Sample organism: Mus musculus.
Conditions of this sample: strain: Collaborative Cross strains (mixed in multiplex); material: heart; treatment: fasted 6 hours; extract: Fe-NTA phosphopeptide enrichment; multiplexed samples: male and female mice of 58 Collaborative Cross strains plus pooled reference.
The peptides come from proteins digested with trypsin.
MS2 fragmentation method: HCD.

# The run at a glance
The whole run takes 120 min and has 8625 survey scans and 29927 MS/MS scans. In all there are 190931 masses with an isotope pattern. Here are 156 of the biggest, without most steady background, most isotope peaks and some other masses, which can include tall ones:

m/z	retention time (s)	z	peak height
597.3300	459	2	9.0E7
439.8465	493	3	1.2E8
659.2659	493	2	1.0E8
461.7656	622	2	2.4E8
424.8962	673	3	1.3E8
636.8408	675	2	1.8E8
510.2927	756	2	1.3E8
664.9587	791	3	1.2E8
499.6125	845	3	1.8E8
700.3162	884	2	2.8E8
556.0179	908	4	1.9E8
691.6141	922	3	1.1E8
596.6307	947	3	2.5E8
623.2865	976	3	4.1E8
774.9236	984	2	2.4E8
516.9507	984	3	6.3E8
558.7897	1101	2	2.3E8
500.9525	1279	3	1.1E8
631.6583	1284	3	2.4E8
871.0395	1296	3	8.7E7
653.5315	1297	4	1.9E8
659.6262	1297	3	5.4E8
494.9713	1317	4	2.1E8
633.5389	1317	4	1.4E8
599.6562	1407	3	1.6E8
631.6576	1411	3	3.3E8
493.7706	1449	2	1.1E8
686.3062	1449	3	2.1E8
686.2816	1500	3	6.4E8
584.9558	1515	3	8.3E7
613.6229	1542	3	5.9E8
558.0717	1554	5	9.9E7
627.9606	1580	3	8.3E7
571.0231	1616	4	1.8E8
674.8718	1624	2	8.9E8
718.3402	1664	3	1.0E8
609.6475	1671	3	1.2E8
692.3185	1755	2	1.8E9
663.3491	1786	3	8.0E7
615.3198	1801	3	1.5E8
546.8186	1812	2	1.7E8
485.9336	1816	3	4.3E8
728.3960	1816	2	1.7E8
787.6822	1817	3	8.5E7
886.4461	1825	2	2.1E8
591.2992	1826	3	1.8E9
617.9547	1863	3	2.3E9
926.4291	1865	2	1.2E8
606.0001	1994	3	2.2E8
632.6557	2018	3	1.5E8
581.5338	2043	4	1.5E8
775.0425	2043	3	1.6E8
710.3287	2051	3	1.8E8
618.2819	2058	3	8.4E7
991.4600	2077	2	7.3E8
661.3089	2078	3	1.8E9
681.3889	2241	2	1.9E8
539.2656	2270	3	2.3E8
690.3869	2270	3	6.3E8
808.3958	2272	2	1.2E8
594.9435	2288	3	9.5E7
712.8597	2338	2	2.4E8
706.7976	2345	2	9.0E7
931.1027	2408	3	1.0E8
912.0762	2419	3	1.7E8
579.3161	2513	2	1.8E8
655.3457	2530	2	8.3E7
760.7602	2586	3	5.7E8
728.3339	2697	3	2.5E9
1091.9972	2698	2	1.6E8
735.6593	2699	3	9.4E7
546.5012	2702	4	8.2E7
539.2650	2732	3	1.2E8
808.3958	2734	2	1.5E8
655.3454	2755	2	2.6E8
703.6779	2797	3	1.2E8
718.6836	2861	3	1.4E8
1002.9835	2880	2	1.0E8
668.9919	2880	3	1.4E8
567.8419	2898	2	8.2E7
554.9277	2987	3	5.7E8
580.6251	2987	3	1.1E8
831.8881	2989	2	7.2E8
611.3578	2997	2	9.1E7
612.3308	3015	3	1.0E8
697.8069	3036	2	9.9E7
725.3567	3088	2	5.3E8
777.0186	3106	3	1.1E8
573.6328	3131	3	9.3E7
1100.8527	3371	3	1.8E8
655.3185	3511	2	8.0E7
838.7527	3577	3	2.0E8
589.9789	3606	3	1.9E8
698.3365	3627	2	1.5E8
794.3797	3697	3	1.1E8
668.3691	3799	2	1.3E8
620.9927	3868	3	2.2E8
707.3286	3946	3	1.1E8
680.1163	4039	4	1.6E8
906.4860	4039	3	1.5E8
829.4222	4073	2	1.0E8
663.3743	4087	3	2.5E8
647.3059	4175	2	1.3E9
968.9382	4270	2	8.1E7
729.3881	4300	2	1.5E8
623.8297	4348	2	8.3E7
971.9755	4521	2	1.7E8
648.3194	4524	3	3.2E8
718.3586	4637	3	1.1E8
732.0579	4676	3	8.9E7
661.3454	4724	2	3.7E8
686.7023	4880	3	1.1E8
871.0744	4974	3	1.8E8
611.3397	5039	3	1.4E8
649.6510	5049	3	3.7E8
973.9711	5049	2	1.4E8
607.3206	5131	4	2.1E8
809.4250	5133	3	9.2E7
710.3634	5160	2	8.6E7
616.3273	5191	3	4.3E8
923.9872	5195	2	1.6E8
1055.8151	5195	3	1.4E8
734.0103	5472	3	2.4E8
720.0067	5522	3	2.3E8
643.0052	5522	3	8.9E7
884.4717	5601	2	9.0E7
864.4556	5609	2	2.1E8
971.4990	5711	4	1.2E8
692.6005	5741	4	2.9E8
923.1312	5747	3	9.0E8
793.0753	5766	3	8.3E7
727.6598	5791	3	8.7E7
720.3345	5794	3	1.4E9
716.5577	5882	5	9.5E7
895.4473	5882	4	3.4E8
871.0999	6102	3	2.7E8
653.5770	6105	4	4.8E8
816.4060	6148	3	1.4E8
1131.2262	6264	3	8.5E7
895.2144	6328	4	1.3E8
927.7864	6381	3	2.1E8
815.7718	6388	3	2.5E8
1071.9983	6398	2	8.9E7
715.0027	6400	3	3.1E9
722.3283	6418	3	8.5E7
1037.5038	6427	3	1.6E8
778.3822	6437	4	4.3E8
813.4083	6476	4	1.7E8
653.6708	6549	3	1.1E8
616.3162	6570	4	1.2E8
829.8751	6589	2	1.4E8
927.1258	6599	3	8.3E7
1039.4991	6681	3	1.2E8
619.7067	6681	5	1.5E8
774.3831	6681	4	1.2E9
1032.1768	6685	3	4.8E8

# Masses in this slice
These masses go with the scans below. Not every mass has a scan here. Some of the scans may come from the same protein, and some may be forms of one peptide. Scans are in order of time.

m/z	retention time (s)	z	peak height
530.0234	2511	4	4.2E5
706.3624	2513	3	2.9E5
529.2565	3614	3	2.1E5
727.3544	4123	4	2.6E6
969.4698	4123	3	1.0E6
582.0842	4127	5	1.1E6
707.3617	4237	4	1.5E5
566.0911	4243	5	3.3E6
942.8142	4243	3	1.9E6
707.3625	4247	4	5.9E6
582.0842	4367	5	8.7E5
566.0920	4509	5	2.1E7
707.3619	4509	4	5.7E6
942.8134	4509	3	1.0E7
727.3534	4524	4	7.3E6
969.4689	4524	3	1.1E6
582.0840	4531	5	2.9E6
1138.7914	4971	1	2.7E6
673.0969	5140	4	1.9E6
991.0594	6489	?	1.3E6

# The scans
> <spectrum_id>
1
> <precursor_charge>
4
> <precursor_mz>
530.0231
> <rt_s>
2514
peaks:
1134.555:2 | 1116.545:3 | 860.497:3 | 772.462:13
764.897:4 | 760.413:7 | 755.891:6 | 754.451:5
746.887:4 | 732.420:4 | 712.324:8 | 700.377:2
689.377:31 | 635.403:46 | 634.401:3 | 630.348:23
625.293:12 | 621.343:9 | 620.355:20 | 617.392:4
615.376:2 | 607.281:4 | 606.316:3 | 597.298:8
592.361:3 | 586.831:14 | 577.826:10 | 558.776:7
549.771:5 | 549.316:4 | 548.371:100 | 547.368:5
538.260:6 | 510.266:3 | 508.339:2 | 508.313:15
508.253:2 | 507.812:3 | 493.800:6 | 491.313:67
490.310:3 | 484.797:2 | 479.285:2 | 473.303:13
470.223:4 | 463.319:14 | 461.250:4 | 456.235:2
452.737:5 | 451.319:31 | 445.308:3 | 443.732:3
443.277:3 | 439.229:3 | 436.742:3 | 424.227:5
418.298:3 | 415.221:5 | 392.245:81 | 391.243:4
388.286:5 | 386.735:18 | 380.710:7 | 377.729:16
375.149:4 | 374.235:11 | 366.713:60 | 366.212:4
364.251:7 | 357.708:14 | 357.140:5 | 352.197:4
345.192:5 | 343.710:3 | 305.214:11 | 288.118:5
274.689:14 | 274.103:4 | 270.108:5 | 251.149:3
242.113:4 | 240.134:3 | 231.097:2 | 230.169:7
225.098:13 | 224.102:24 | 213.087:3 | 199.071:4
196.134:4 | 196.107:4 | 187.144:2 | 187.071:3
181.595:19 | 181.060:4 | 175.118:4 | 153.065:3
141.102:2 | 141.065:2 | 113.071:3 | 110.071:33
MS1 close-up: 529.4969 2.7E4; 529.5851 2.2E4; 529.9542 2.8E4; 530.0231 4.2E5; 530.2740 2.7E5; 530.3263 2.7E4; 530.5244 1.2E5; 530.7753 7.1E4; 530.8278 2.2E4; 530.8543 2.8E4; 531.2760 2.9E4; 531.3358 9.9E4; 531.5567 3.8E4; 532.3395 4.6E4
Marked peaks:
mz,ion
451.319,y1+
548.371,y2+
274.689,y2++
635.403,y3+
772.462,y4+
386.735,y4++
443.277,y5++
493.800,y6++
586.831,y8++
630.348,y9++
392.245,b1+
491.313,b2+
620.355,b3+
617.392,y3-H2O+
754.451,y4-H2O+
377.729,y4-H2O++
484.797,y6-H2O++
549.316,y7-H2O++
577.826,y8-H2O++
621.343,y9-H2O++
700.377,y11-H3PO4++
764.897,y12-H3PO4++
473.303,b2-H2O+
689.377,b4-H3PO4+
760.413,b5-H3PO4+
1134.555,b9-H3PO4+
364.251,a1+
463.319,a2+
592.361,a3+
187.071,int(GE)
213.087,int(ET-H2O)
225.098,int(HS)
231.097,int(ET)
251.149,int(LH)
270.108,int(GET-H2O)
274.103,int(SGE)
288.118,int(GET)
352.197,int(TLH)
375.149,int(SGET)
439.229,int(TLHS)
110.071,Imm-H
305.214,tag ion
Candidate: [TMTpro]-SVES[Phospho]ASGETLHSPK[TMTpro] 99%
From: Alpha-2-HS-glycoprotein (Ahsg, P29699)

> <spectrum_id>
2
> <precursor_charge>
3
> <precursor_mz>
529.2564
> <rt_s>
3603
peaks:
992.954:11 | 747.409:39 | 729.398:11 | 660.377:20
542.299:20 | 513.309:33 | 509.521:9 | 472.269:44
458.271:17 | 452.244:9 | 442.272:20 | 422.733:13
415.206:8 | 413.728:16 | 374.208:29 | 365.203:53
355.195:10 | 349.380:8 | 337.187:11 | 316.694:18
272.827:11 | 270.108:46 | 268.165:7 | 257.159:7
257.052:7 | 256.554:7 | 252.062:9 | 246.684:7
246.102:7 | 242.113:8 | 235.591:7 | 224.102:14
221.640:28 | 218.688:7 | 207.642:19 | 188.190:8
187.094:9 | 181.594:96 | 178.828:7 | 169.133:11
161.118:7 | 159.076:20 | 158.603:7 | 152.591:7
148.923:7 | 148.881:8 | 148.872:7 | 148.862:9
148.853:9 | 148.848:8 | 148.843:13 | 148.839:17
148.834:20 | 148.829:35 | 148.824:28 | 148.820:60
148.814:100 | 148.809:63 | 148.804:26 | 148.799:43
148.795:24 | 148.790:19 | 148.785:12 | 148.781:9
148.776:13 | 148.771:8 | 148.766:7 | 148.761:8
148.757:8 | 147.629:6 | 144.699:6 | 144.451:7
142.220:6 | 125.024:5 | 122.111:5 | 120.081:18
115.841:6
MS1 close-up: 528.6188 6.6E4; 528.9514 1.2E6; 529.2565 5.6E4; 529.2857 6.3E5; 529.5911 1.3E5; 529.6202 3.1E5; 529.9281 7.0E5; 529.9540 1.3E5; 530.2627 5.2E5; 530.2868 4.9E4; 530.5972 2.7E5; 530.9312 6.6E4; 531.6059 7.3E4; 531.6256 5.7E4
Marked peaks:
mz,ion
257.052,y2+
442.272,b1+
221.640,b1++
513.309,b2+
257.159,b2++
660.377,b3+
747.409,b4+
374.208,b4++
422.733,b5++
472.269,b6++
159.076,y2-H3PO4+
729.398,b4-H2O+
365.203,b4-H2O++
413.728,b5-H2O++
542.299,b8-H2O++
268.165,int(PVA)
355.195,int(SPVA)
120.081,Imm-F
Candidate: [TMTpro]-HAFSPVASVES[Phospho]A 50% or [TMTpro]-HAFSPVAS[Phospho]VESA 45%
The fragments leave the site open.
From: Alpha-2-HS-glycoprotein (Ahsg, P29699)

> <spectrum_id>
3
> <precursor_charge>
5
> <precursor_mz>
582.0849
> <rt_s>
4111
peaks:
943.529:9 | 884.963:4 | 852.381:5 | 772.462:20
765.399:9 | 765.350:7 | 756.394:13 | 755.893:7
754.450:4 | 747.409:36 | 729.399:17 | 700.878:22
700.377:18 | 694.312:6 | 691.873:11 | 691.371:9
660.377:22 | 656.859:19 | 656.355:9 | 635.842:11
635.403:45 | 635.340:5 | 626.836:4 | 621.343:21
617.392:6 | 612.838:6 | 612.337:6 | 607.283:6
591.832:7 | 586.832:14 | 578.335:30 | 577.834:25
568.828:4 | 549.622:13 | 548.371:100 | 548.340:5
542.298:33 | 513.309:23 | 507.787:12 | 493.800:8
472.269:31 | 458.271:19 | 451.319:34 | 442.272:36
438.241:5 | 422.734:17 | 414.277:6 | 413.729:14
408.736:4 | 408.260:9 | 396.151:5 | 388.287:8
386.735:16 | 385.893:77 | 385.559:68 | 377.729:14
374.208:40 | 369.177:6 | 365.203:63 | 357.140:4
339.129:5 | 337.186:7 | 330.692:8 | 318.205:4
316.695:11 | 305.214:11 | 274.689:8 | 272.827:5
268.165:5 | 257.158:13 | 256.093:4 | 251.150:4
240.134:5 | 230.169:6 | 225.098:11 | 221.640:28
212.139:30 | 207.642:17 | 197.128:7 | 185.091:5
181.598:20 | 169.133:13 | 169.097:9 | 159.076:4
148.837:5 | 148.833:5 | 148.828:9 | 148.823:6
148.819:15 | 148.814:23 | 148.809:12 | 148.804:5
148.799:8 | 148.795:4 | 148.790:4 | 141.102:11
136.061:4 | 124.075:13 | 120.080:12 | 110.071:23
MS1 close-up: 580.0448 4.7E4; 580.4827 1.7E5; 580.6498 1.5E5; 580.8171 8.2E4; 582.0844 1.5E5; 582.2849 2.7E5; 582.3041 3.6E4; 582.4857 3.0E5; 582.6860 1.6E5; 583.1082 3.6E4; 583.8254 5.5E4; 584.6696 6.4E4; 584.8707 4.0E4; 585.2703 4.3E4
Against scan 1, this peptide measures about 789.32 Da heavier. The peaks in common include scan 1's y1+, y2+, y2++, y3+, y4+, y4++, y6++ and y8++.
Marked peaks:
mz,ion
451.319,y1+
548.371,y2+
274.689,y2++
635.403,y3+
318.205,y3++
772.462,y4+
386.735,y4++
493.800,y6++
586.832,y8++
442.272,b1+
221.640,b1++
513.309,b2+
257.158,b2++
660.377,b3+
330.692,b3++
747.409,b4+
374.208,b4++
422.734,b5++
943.529,b6+
472.269,b6++
507.787,b7++
617.392,y3-H2O+
754.450,y4-H2O+
377.729,y4-H2O++
621.343,y9-H3PO4++
656.859,y10-H3PO4++
700.377,y11-H3PO4++
729.399,b4-H2O+
365.203,b4-H2O++
413.729,b5-H2O++
542.298,b8-H3PO4++
591.832,b9-H3PO4++
656.355,b10-H3PO4++
414.277,a1+
159.076,int(SA)
169.133,int(PV-CO)
185.091,int(SP)
197.128,int(PV)
225.098,int(HS)
251.150,int(LH)
268.165,int(PVA)
110.071,Imm-H
120.080,Imm-F
305.214,tag ion
700.878,y11-H3PO4++ isotope
Candidate: [TMTpro]-HAFSPVAS[Phospho]VESAS[Phospho]GETLHSPK[TMTpro] 95%
From: Alpha-2-HS-glycoprotein (Ahsg, P29699)

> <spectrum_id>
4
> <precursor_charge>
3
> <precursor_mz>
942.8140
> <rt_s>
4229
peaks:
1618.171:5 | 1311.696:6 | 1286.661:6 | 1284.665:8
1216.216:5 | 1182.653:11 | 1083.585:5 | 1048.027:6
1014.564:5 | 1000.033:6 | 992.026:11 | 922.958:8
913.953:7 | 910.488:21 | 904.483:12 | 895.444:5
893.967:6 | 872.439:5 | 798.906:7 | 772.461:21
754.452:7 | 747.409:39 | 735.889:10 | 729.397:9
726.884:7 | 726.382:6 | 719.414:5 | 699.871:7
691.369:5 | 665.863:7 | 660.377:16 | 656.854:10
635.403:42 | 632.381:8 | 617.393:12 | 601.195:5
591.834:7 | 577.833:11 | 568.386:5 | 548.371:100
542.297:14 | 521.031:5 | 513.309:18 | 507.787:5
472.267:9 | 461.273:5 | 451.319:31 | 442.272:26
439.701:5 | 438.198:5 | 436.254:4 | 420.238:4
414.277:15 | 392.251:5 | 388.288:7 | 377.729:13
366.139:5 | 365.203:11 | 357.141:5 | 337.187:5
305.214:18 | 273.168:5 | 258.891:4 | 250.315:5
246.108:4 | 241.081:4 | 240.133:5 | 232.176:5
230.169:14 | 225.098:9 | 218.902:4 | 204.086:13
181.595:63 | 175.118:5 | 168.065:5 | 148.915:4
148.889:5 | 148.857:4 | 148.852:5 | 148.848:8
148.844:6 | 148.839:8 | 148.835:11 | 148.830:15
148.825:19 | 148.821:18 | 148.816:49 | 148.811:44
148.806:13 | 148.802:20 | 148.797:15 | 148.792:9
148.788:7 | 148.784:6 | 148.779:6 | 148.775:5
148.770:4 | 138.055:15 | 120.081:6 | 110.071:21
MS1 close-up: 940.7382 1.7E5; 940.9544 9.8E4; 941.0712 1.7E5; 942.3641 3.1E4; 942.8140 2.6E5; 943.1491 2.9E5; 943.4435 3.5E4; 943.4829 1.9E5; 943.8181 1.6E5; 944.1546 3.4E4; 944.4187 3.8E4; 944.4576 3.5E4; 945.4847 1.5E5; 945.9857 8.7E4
Relative to scan 3, the neutral mass is about 79.97 Da lighter. Shared peaks include scan 3's b3+, b4+, b6++, b7++, y1+, y2+, y3+ and y4+.
Marked peaks:
mz,ion
451.319,y1+
548.371,y2+
635.403,y3+
772.461,y4+
665.863,y10++
442.272,b1+
513.309,b2+
660.377,b3+
747.409,b4+
472.267,b6++
1014.564,b7+
507.787,b7++
617.393,y3-H2O+
754.452,y4-H2O+
377.729,y4-H2O++
656.854,y10-H2O++
729.397,b4-H2O+
365.203,b4-H2O++
1083.585,b8-H3PO4+
542.297,b8-H3PO4++
1182.653,b9-H3PO4+
591.834,b9-H3PO4++
1311.696,b10-H3PO4+
699.871,b11-H3PO4++
414.277,a1+
632.381,a3+
719.414,a4+
225.098,int(HS)
246.108,int(SAS)
110.071,Imm-H
120.081,Imm-F
305.214,tag ion
Candidate: [TMTpro]-HAFSPVAS[Phospho]VESASGETLHSPK[TMTpro] 98%
From: Alpha-2-HS-glycoprotein (Ahsg, P29699)

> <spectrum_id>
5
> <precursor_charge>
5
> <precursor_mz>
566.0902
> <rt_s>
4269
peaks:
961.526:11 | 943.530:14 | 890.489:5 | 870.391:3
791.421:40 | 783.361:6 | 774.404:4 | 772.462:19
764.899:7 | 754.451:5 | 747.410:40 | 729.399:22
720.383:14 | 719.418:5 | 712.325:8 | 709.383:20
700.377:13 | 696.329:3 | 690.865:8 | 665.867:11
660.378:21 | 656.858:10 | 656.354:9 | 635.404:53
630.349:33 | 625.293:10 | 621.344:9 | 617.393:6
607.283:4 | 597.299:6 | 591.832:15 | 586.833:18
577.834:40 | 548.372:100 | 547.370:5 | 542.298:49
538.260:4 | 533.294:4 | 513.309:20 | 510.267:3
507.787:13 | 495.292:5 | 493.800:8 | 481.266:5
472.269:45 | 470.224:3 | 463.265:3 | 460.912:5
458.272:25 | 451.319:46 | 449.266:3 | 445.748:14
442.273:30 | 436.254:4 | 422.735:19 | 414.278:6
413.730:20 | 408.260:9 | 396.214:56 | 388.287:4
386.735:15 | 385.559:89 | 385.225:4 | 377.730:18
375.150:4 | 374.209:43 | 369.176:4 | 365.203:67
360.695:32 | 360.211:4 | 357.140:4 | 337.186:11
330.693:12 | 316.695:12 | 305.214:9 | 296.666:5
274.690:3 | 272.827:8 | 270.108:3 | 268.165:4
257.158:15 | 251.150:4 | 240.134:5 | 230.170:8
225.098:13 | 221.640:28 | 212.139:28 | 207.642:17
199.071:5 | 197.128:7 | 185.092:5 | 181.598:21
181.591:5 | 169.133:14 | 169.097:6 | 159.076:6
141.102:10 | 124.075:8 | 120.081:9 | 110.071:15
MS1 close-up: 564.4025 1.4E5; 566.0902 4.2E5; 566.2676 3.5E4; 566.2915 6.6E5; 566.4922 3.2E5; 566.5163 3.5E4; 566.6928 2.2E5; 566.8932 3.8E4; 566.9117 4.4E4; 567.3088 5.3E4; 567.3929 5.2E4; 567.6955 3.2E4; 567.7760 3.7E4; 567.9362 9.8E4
Same neutral mass as scan 4, in a different charge state. Shared peaks include that scan's b4+, b6++, b7++, y1+, y2+, y3+, y4+ and y10++.
Marked peaks:
mz,ion
451.319,y1+
548.372,y2+
274.690,y2++
635.404,y3+
772.462,y4+
386.735,y4++
493.800,y6++
586.833,y8++
630.349,y9++
665.867,y10++
709.383,y11++
442.273,b1+
221.640,b1++
513.309,b2+
257.158,b2++
660.378,b3+
330.693,b3++
747.410,b4+
374.209,b4++
422.735,b5++
943.530,b6+
472.269,b6++
507.787,b7++
617.393,y3-H2O+
754.451,y4-H2O+
377.730,y4-H2O++
621.344,y9-H2O++
656.858,y10-H2O++
700.377,y11-H2O++
764.899,y12-H2O++
729.399,b4-H2O+
365.203,b4-H2O++
413.730,b5-H2O++
463.265,b6-H2O++
542.298,b8-H3PO4++
591.832,b9-H3PO4++
656.354,b10-H3PO4++
414.278,a1+
719.418,a4+
159.076,int(SA)
169.133,int(PV-CO)
185.092,int(SP)
197.128,int(PV)
225.098,int(HS)
251.150,int(LH)
268.165,int(PVA)
375.150,int(ESAS)
110.071,Imm-H
120.081,Imm-F
305.214,tag ion
Candidate: [TMTpro]-HAFSPVAS[Phospho]VESASGETLHSPK[TMTpro] 99%
From: Alpha-2-HS-glycoprotein (Ahsg, P29699)

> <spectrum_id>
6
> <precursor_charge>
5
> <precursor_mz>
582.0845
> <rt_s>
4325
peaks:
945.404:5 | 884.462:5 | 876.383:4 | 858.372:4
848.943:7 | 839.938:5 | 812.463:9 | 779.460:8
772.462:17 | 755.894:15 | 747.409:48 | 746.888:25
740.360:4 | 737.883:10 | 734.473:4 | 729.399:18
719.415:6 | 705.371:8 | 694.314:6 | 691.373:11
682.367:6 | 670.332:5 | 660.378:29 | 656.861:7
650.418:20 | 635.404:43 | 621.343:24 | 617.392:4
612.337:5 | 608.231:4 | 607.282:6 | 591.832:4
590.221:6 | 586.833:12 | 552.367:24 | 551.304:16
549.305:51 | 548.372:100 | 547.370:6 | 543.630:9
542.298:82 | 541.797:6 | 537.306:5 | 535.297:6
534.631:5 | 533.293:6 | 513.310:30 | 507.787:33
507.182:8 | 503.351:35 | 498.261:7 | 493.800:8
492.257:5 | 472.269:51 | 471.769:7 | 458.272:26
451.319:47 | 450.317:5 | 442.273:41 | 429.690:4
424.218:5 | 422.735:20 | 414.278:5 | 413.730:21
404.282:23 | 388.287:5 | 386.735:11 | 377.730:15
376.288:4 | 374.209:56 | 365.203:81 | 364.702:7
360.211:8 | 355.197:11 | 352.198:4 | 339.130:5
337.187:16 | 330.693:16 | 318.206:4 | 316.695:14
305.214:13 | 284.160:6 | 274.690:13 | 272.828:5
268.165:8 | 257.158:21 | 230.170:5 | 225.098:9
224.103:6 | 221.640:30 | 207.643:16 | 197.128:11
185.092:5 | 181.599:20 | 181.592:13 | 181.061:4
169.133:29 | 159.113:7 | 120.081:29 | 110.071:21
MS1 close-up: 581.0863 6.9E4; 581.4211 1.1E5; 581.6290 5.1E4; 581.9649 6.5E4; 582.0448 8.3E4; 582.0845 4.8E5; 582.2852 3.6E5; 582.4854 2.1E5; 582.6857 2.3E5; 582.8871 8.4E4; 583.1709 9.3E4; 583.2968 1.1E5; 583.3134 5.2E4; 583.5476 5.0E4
The same precursor as scan 3, but 4 min later. A modification may sit on another residue here, which would move the fragments between the two sites. Shared peaks include that scan's y2+, y2++, y3+, y3++, y4+, y4++, y6++ and y8++.
Marked peaks:
mz,ion
451.319,y1+
548.372,y2+
274.690,y2++
635.404,y3+
318.206,y3++
772.462,y4+
386.735,y4++
493.800,y6++
586.833,y8++
670.332,y9++
442.273,b1+
221.640,b1++
513.310,b2+
257.158,b2++
660.378,b3+
330.693,b3++
747.409,b4+
374.209,b4++
422.735,b5++
472.269,b6++
507.787,b7++
551.304,b8++
617.392,y3-H2O+
377.730,y4-H2O++
621.343,y9-H3PO4++
656.861,y10-H3PO4++
740.360,y11-H3PO4++
729.399,b4-H2O+
365.203,b4-H2O++
413.730,b5-H2O++
542.298,b8-H2O++
591.832,b9-H2O++
414.278,a1+
719.415,a4+
169.133,int(PV-CO)
185.092,int(SP)
197.128,int(PV)
225.098,int(HS)
268.165,int(PVA)
284.160,int(SPV)
352.198,int(TLH)
355.197,int(SPVA)
110.071,Imm-H
120.081,Imm-F
305.214,tag ion
Candidate: [TMTpro]-HAFSPVASVES[Phospho]AS[Phospho]GETLHSPK[TMTpro] 65% or [TMTpro]-HAFSPVAS[Phospho]VESAS[Phospho]GETLHSPK[TMTpro] 35%
The fragments leave the site open.
From: Alpha-2-HS-glycoprotein (Ahsg, P29699)

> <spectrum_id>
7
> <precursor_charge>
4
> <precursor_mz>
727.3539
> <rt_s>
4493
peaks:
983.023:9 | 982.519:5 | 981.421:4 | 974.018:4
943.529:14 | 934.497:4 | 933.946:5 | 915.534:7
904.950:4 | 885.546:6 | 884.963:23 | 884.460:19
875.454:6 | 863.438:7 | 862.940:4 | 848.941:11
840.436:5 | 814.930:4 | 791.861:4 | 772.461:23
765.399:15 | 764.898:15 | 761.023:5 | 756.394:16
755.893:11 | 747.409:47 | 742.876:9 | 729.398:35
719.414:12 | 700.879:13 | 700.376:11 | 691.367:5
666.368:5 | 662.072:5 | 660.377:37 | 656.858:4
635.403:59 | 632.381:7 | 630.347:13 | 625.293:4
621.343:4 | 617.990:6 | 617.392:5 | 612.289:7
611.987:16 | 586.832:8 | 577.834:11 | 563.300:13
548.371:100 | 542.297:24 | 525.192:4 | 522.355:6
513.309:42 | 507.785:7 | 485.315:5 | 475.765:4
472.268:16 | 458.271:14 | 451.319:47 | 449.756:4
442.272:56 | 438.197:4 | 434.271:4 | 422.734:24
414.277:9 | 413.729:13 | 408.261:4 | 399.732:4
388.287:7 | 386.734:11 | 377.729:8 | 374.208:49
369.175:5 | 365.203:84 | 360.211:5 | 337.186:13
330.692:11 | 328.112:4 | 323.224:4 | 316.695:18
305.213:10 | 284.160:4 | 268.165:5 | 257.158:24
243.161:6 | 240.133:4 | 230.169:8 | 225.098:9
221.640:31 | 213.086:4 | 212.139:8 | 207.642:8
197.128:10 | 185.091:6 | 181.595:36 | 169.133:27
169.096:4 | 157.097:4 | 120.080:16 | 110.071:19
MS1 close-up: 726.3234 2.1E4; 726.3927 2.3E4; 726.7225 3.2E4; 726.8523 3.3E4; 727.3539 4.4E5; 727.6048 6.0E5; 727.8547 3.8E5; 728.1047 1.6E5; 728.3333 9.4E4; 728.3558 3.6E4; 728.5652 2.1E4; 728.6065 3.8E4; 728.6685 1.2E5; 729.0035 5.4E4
Same neutral mass as scan 3, at another charge, but 6 min later. Recurring here: that scan's b6++, b7++, y1+, y2+, y3+, y4+, y4++ and y8++.
Marked peaks:
mz,ion
451.319,y1+
548.371,y2+
635.403,y3+
772.461,y4+
386.734,y4++
885.546,y5+
586.832,y8++
442.272,b1+
221.640,b1++
513.309,b2+
257.158,b2++
660.377,b3+
330.692,b3++
747.409,b4+
374.208,b4++
422.734,b5++
943.529,b6+
472.268,b6++
507.785,b7++
617.392,y3-H2O+
377.729,y4-H2O++
434.271,y5-H2O++
621.343,y9-H3PO4++
656.858,y10-H3PO4++
700.376,y11-H3PO4++
764.898,y12-H3PO4++
729.398,b4-H2O+
365.203,b4-H2O++
413.729,b5-H2O++
542.297,b8-H3PO4++
414.277,a1+
485.315,a2+
632.381,a3+
719.414,a4+
915.534,a6+
157.097,int(SP-CO)
169.133,int(PV-CO)
185.091,int(SP)
197.128,int(PV)
225.098,int(HS)
268.165,int(PVA)
284.160,int(SPV)
110.071,Imm-H
120.080,Imm-F
305.213,tag ion
700.879,y11-H3PO4++ isotope
765.399,y12-H3PO4++ isotope
Candidate: [TMTpro]-HAFSPVAS[Phospho]VESAS[Phospho]GETLHSPK[TMTpro] 55% or [TMTpro]-HAFSPVAS[Phospho]VES[Phospho]ASGETLHSPK[TMTpro] 40%
The fragments leave the site open.
From: Alpha-2-HS-glycoprotein (Ahsg, P29699)

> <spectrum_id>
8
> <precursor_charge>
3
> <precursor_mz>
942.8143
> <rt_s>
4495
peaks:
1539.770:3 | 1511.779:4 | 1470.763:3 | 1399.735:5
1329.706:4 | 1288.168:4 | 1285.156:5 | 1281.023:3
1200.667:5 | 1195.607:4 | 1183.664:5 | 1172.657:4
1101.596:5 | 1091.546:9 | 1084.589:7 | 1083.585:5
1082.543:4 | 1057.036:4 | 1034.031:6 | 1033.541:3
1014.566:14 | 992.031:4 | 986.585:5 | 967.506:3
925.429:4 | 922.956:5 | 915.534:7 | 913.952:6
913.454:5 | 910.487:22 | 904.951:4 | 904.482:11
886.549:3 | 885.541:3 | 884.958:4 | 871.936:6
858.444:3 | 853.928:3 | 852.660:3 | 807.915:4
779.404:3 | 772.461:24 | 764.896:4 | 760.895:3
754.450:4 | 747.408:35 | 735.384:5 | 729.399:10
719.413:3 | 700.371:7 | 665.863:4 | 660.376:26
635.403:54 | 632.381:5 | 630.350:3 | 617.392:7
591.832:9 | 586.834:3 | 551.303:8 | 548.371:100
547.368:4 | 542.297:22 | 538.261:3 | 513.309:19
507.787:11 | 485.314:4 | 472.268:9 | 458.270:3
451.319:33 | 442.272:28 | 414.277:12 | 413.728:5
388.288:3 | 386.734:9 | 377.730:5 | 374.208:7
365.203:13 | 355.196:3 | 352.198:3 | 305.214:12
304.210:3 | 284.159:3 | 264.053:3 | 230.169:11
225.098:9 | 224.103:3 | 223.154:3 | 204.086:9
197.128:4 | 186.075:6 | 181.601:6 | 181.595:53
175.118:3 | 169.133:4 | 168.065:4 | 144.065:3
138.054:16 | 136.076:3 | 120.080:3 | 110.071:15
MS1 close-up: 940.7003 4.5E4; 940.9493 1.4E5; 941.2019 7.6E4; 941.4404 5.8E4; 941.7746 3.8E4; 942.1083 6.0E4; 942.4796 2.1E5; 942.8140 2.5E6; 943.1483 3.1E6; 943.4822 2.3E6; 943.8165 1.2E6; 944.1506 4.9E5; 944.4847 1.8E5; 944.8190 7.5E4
The same precursor as scan 4, but 4 min later. A modification may sit on another residue here, which would move the fragments between the two sites. The peaks in common include scan 4's b6++, b7+, b7++, y1+, y2+, y3+, y4+ and y10++.
Marked peaks:
mz,ion
451.319,y1+
548.371,y2+
635.403,y3+
772.461,y4+
386.734,y4++
885.541,y5+
986.585,y6+
1172.657,y8+
586.834,y8++
630.350,y9++
665.863,y10++
442.272,b1+
513.309,b2+
660.376,b3+
747.408,b4+
374.208,b4++
472.268,b6++
1014.566,b7+
507.787,b7++
1101.596,b8+
551.303,b8++
1200.667,b9+
1329.706,b10+
617.392,y3-H2O+
754.450,y4-H2O+
377.730,y4-H2O++
1399.735,y11-H3PO4+
700.371,y11-H3PO4++
764.896,y12-H3PO4++
729.399,b4-H2O+
365.203,b4-H2O++
413.728,b5-H2O++
1083.585,b8-H2O+
542.297,b8-H2O++
591.832,b9-H2O++
735.384,b12-H3PO4++
871.936,b15-H3PO4++
414.277,a1+
485.314,a2+
632.381,a3+
719.413,a4+
169.133,int(PV-CO)
197.128,int(PV)
225.098,int(HS)
284.159,int(SPV)
352.198,int(TLH)
355.196,int(SPVA)
110.071,Imm-H
120.080,Imm-F
305.214,tag ion
886.549,y5+ isotope
1084.589,b8-H2O+ isotope
Candidate: [TMTpro]-HAFSPVASVES[Phospho]ASGETLHSPK[TMTpro] 95%
From: Alpha-2-HS-glycoprotein (Ahsg, P29699)

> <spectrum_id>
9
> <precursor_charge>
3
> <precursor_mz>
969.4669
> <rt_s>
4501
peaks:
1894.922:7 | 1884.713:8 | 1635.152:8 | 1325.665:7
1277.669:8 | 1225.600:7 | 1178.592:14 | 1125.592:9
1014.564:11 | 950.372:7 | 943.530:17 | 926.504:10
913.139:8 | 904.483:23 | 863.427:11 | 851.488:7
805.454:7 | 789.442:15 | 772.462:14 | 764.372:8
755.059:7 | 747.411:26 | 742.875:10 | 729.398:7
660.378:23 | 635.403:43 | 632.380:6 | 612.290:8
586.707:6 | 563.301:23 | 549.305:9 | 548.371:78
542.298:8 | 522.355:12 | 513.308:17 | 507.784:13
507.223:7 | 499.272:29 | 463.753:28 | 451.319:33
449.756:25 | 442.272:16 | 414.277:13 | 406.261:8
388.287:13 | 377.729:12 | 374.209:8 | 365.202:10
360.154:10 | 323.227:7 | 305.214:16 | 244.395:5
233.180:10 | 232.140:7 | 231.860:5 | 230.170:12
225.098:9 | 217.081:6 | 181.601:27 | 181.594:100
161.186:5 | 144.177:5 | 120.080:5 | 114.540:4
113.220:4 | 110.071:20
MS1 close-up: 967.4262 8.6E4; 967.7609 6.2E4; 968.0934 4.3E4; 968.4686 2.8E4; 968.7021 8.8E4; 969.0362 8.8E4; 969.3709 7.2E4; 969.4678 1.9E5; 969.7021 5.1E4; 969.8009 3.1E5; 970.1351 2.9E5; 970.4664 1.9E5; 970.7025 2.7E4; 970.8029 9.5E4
Marked peaks:
mz,ion
451.319,y1+
548.371,y2+
635.403,y3+
772.462,y4+
863.427,y13++
442.272,b1+
513.308,b2+
660.378,b3+
747.411,b4+
374.209,b4++
943.530,b6+
1014.564,b7+
507.784,b7++
377.729,y4-H2O++
729.398,b4-H2O+
365.202,b4-H2O++
542.298,b8-H3PO4++
414.277,a1+
632.380,a3+
225.098,int(HS)
110.071,Imm-H
120.080,Imm-F
305.214,tag ion
Candidate: [TMTpro]-HAFSPVAS[Phospho]VES[Phospho]ASGETLHSPK[TMTpro] 50% or [TMTpro]-HAFSPVAS[Phospho]VESAS[Phospho]GETLHSPK[TMTpro] 30% or [TMTpro]-HAFSPVAS[Phospho]VESASGET[Phospho]LHSPK[TMTpro] 15%
The fragments leave the site open.
From: Alpha-2-HS-glycoprotein (Ahsg, P29699)

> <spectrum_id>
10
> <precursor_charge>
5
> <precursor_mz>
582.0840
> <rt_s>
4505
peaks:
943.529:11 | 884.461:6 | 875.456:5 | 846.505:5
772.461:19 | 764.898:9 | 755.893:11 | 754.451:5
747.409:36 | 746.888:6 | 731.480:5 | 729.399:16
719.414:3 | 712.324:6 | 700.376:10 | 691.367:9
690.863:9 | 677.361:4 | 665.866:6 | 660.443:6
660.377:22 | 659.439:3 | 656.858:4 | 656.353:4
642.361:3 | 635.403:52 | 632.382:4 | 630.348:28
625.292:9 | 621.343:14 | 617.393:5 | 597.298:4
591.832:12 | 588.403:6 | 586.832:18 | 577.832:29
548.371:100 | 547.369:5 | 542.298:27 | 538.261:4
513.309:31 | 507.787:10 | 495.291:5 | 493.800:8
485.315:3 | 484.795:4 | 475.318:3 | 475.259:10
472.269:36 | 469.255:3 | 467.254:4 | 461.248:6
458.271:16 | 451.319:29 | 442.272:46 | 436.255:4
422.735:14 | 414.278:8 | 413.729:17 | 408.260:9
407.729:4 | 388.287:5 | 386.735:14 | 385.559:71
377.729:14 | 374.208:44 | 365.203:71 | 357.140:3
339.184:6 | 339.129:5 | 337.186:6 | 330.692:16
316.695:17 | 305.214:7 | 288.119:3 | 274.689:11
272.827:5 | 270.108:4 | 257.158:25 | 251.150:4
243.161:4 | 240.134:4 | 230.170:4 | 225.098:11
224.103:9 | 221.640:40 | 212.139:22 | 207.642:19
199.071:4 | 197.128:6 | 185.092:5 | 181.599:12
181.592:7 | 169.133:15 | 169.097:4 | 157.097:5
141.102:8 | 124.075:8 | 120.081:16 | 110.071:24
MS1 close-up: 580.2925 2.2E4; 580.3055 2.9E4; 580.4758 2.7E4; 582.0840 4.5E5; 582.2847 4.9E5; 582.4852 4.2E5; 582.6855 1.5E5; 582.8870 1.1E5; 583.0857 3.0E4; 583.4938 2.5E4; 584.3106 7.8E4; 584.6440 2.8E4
Same precursor as scan 3, but 7 min later. A modification may sit on another residue here, which would move the fragments between the two sites. Recurring here: that scan's y1+, y2+, y2++, y3+, y4+, y4++, y6++ and y8++.
Marked peaks:
mz,ion
451.319,y1+
548.371,y2+
274.689,y2++
635.403,y3+
772.461,y4+
386.735,y4++
493.800,y6++
586.832,y8++
630.348,y9++
665.866,y10++
442.272,b1+
221.640,b1++
513.309,b2+
257.158,b2++
660.377,b3+
330.692,b3++
747.409,b4+
374.208,b4++
422.735,b5++
943.529,b6+
472.269,b6++
507.787,b7++
617.393,y3-H2O+
754.451,y4-H2O+
377.729,y4-H2O++
484.795,y6-H2O++
577.832,y8-H2O++
621.343,y9-H2O++
656.858,y10-H2O++
700.376,y11-H3PO4++
764.898,y12-H3PO4++
642.361,b3-H2O+
729.399,b4-H2O+
365.203,b4-H2O++
413.729,b5-H2O++
542.298,b8-H3PO4++
591.832,b9-H3PO4++
656.353,b10-H3PO4++
414.278,a1+
485.315,a2+
632.382,a3+
719.414,a4+
157.097,int(SP-CO)
169.133,int(PV-CO)
185.092,int(SP)
197.128,int(PV)
225.098,int(HS)
251.150,int(LH)
270.108,int(GET-H2O)
288.119,int(GET)
110.071,Imm-H
120.081,Imm-F
305.214,tag ion
Candidate: [TMTpro]-HAFSPVAS[Phospho]VES[Phospho]ASGETLHSPK[TMTpro] 70% or [TMTpro]-HAFSPVAS[Phospho]VESAS[Phospho]GETLHSPK[TMTpro] 25%
The fragments leave the site open.
From: Alpha-2-HS-glycoprotein (Ahsg, P29699)

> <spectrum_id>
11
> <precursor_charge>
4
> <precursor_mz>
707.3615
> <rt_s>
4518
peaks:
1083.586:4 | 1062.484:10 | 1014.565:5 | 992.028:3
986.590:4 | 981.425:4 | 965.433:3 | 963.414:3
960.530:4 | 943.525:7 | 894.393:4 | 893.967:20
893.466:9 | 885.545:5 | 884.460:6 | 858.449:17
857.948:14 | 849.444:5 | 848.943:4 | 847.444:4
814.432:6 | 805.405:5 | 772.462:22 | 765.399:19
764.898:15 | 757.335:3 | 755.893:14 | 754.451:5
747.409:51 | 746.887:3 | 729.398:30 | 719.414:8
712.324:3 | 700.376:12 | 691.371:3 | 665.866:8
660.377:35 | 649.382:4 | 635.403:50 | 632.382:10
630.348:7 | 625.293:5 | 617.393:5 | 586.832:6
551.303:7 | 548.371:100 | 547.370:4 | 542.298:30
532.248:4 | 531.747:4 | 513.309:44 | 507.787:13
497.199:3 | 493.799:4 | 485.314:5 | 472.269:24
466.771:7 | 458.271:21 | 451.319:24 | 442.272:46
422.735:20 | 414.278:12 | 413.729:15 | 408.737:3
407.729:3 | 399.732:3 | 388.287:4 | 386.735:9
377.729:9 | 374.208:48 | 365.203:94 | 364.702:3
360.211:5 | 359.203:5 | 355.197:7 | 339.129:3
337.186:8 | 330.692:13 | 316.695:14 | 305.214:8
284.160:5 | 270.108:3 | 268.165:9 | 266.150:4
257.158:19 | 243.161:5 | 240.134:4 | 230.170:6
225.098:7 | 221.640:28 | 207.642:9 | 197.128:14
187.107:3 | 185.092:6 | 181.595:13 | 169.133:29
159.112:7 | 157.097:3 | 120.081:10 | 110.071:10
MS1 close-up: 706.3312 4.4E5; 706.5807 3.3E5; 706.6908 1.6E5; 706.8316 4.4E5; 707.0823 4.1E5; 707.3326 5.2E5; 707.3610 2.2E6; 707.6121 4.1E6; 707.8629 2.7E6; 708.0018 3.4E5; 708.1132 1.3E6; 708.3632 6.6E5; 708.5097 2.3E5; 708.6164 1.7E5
Same neutral mass as scan 5, in a different charge state, but 4 min later. A modification may sit on another residue here, which would move the fragments between the two sites. The peaks in common include that scan's y2+, y3+, y4+, y4++, y6++, y8++, y9++ and y10++.
Marked peaks:
mz,ion
451.319,y1+
548.371,y2+
635.403,y3+
772.462,y4+
386.735,y4++
885.545,y5+
986.590,y6+
493.799,y6++
586.832,y8++
630.348,y9++
665.866,y10++
442.272,b1+
221.640,b1++
513.309,b2+
257.158,b2++
660.377,b3+
330.692,b3++
747.409,b4+
374.208,b4++
422.735,b5++
943.525,b6+
472.269,b6++
1014.565,b7+
507.787,b7++
551.303,b8++
617.393,y3-H2O+
754.451,y4-H2O+
377.729,y4-H2O++
700.376,y11-H3PO4++
764.898,y12-H3PO4++
814.432,y13-H3PO4++
857.948,y14-H3PO4++
893.466,y15-H3PO4++
729.398,b4-H2O+
365.203,b4-H2O++
413.729,b5-H2O++
1083.586,b8-H2O+
542.298,b8-H2O++
414.278,a1+
485.314,a2+
632.382,a3+
719.414,a4+
157.097,int(SP-CO)
159.112,int(SV-CO)
169.133,int(PV-CO)
185.092,int(SP)
187.107,int(SV)
197.128,int(PV)
225.098,int(HS)
266.150,int(SPV-H2O)
268.165,int(PVA)
284.160,int(SPV)
355.197,int(SPVA)
110.071,Imm-H
120.081,Imm-F
305.214,tag ion
765.399,y12-H3PO4++ isotope
858.449,y14-H3PO4++ isotope
Candidate: [TMTpro]-HAFSPVASVES[Phospho]ASGETLHSPK[TMTpro] 95%
From: Alpha-2-HS-glycoprotein (Ahsg, P29699)

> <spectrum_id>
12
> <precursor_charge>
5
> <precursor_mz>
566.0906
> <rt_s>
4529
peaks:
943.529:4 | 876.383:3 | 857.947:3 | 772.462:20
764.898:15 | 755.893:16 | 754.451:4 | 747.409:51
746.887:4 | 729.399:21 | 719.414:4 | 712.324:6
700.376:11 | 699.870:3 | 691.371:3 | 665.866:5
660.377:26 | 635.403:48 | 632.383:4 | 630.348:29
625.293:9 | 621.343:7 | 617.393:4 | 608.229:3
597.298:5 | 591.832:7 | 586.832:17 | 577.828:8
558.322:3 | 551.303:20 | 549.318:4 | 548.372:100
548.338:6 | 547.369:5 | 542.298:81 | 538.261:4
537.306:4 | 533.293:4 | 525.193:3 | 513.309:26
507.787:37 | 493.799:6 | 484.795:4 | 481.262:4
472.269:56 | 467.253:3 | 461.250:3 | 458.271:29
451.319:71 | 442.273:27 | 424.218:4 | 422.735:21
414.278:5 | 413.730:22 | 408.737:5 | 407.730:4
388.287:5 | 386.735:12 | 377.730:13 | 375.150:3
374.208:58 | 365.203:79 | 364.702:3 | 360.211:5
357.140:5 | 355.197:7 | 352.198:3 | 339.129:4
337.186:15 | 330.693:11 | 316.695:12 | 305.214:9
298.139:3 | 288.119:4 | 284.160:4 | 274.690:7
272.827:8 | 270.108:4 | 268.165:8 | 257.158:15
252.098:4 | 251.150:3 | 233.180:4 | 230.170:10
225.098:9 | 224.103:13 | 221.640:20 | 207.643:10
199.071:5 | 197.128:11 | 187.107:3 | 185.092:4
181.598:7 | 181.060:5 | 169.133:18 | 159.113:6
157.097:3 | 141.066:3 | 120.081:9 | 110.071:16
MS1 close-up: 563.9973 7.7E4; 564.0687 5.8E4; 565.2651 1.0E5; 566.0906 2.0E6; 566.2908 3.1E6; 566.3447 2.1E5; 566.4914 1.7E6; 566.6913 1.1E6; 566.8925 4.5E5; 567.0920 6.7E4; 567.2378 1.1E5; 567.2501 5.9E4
The same neutral mass as scan 11, at another charge and at about the same time. Recurring here: that scan's y2+, y3+, y4+, y4++, y6++, y8++, y9++ and y10++.
Marked peaks:
mz,ion
451.319,y1+
548.372,y2+
274.690,y2++
635.403,y3+
772.462,y4+
386.735,y4++
493.799,y6++
558.322,y7++
586.832,y8++
630.348,y9++
665.866,y10++
442.273,b1+
221.640,b1++
513.309,b2+
257.158,b2++
660.377,b3+
330.693,b3++
747.409,b4+
374.208,b4++
422.735,b5++
943.529,b6+
472.269,b6++
507.787,b7++
551.303,b8++
617.393,y3-H2O+
754.451,y4-H2O+
377.730,y4-H2O++
484.795,y6-H2O++
549.318,y7-H2O++
577.828,y8-H2O++
621.343,y9-H2O++
700.376,y11-H3PO4++
764.898,y12-H3PO4++
857.947,y14-H3PO4++
729.399,b4-H2O+
365.203,b4-H2O++
413.730,b5-H2O++
542.298,b8-H2O++
591.832,b9-H2O++
699.870,b11-H3PO4++
414.278,a1+
632.383,a3+
719.414,a4+
157.097,int(SP-CO)
159.113,int(SV-CO)
169.133,int(PV-CO)
185.092,int(SP)
187.107,int(SV)
197.128,int(PV)
225.098,int(HS)
251.150,int(LH)
268.165,int(PVA)
270.108,int(GET-H2O)
284.160,int(SPV)
288.119,int(GET)
352.198,int(TLH)
355.197,int(SPVA)
375.150,int(SGET)
110.071,Imm-H
120.081,Imm-F
305.214,tag ion
Candidate: [TMTpro]-HAFSPVASVES[Phospho]ASGETLHSPK[TMTpro] 60% or [TMTpro]-HAFSPVAS[Phospho]VESASGETLHSPK[TMTpro] 35%
The fragments leave the site open.
From: Alpha-2-HS-glycoprotein (Ahsg, P29699)

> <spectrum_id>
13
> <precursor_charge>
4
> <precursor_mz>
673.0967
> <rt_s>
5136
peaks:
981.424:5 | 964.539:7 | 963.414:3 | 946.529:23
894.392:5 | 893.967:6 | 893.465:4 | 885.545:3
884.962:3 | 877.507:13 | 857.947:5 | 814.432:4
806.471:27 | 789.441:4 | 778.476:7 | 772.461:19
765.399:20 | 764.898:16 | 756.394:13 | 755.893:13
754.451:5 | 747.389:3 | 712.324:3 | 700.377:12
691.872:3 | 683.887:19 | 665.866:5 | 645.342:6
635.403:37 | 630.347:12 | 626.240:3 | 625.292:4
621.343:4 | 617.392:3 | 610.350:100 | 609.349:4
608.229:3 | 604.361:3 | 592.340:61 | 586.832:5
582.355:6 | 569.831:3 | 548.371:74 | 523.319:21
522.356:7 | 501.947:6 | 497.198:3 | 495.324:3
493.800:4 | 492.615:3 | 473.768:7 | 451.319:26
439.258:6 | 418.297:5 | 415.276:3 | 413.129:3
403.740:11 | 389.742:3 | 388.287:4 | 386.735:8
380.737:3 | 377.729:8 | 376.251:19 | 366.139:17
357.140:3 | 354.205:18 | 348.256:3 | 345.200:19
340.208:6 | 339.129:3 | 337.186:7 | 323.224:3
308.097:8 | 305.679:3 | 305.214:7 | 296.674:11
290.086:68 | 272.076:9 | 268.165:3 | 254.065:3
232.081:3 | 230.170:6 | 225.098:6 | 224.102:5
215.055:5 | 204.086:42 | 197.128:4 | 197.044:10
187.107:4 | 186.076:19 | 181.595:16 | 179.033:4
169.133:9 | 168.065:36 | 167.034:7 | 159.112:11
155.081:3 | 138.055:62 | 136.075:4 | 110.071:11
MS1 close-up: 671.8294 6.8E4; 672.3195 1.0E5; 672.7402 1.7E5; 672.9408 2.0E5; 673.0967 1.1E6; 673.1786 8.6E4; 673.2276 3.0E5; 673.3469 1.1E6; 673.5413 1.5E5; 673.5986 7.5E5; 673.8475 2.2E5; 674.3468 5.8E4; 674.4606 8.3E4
Relative to scan 5, this peptide measures about 137.06 Da lighter. Shared peaks include scan 5's y2+, y3+, y4+, y4++, y6++, y8++, y9++ and y10++. Moved by the same mass: that scan's b2+ to 376.251 (b1+ here), b3+ to 523.319 (b2+ here), b4+ to 610.350 (b3+ here), b6+ to 806.471 (b5+ here).
Marked peaks:
mz,ion
451.319,y1+
548.371,y2+
635.403,y3+
772.461,y4+
386.735,y4++
885.545,y5+
493.800,y6++
586.832,y8++
630.347,y9++
665.866,y10++
376.251,b1+
523.319,b2+
610.350,b3+
806.471,b5+
877.507,b6+
964.539,b7+
617.392,y3-H2O+
754.451,y4-H2O+
377.729,y4-H2O++
621.343,y9-H2O++
700.377,y11-H3PO4++
764.898,y12-H3PO4++
814.432,y13-H3PO4++
857.947,y14-H3PO4++
893.465,y15-H3PO4++
592.340,b3-H2O+
946.529,b7-H2O+
348.256,a1+
495.324,a2+
582.355,a3+
778.476,a5+
159.112,int(SV-CO)
169.133,int(PV-CO)
187.107,int(SV)
197.128,int(PV)
225.098,int(HS)
268.165,int(PVA)
110.071,Imm-H
305.214,tag ion
765.399,y12-H3PO4++ isotope
893.967,y15-H3PO4++ isotope
Candidate: [TMTpro]-AFSPVASVES[Phospho]ASGETLHSPK[TMTpro] 90% or [TMTpro]-AFSPVASVESAS[Phospho]GETLHSPK[TMTpro] 5%
The fragments leave the site open.
From: Alpha-2-HS-glycoprotein (Ahsg, P29699)

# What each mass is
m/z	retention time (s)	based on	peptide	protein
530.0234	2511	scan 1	[TMTpro]-SVES[Phospho]ASGETLHSPK[TMTpro]	Ahsg
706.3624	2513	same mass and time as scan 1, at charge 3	[TMTpro]-SVES[Phospho]ASGETLHSPK[TMTpro]	Ahsg
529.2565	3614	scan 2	[TMTpro]-HAFSPVASVES[Phospho]A (site uncertain)	Ahsg
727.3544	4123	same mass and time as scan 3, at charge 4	[TMTpro]-HAFSPVAS[Phospho]VESAS[Phospho]GETLHSPK[TMTpro]	Ahsg
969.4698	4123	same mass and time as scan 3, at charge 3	[TMTpro]-HAFSPVAS[Phospho]VESAS[Phospho]GETLHSPK[TMTpro]	Ahsg
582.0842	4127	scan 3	[TMTpro]-HAFSPVAS[Phospho]VESAS[Phospho]GETLHSPK[TMTpro]	Ahsg
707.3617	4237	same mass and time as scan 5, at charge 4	[TMTpro]-HAFSPVAS[Phospho]VESASGETLHSPK[TMTpro]	Ahsg
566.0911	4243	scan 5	[TMTpro]-HAFSPVAS[Phospho]VESASGETLHSPK[TMTpro]	Ahsg
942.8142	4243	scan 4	[TMTpro]-HAFSPVAS[Phospho]VESASGETLHSPK[TMTpro]	Ahsg
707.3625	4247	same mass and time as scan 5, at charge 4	[TMTpro]-HAFSPVAS[Phospho]VESASGETLHSPK[TMTpro]	Ahsg
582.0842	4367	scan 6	[TMTpro]-HAFSPVASVES[Phospho]AS[Phospho]GETLHSPK[TMTpro] (site uncertain)	Ahsg
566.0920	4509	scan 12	[TMTpro]-HAFSPVASVES[Phospho]ASGETLHSPK[TMTpro] (site uncertain)	Ahsg
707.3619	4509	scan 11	[TMTpro]-HAFSPVASVES[Phospho]ASGETLHSPK[TMTpro]	Ahsg
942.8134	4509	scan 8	[TMTpro]-HAFSPVASVES[Phospho]ASGETLHSPK[TMTpro]	Ahsg
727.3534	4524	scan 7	[TMTpro]-HAFSPVAS[Phospho]VESAS[Phospho]GETLHSPK[TMTpro] (site uncertain)	Ahsg
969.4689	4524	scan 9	[TMTpro]-HAFSPVAS[Phospho]VES[Phospho]ASGETLHSPK[TMTpro] (site uncertain)	Ahsg
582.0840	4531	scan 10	[TMTpro]-HAFSPVAS[Phospho]VES[Phospho]ASGETLHSPK[TMTpro] (site uncertain)	Ahsg
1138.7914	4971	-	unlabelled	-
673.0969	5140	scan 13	[TMTpro]-AFSPVASVES[Phospho]ASGETLHSPK[TMTpro] (site uncertain)	Ahsg
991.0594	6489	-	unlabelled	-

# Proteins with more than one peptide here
- Scans 1, 2, 3, 4, 5, 6, 7, 8, 9, 10, 11, 12 and 13: 4 peptides of Alpha-2-HS-glycoprotein (Ahsg, P29699). These scans cover residues 302-322 of its 345 residues.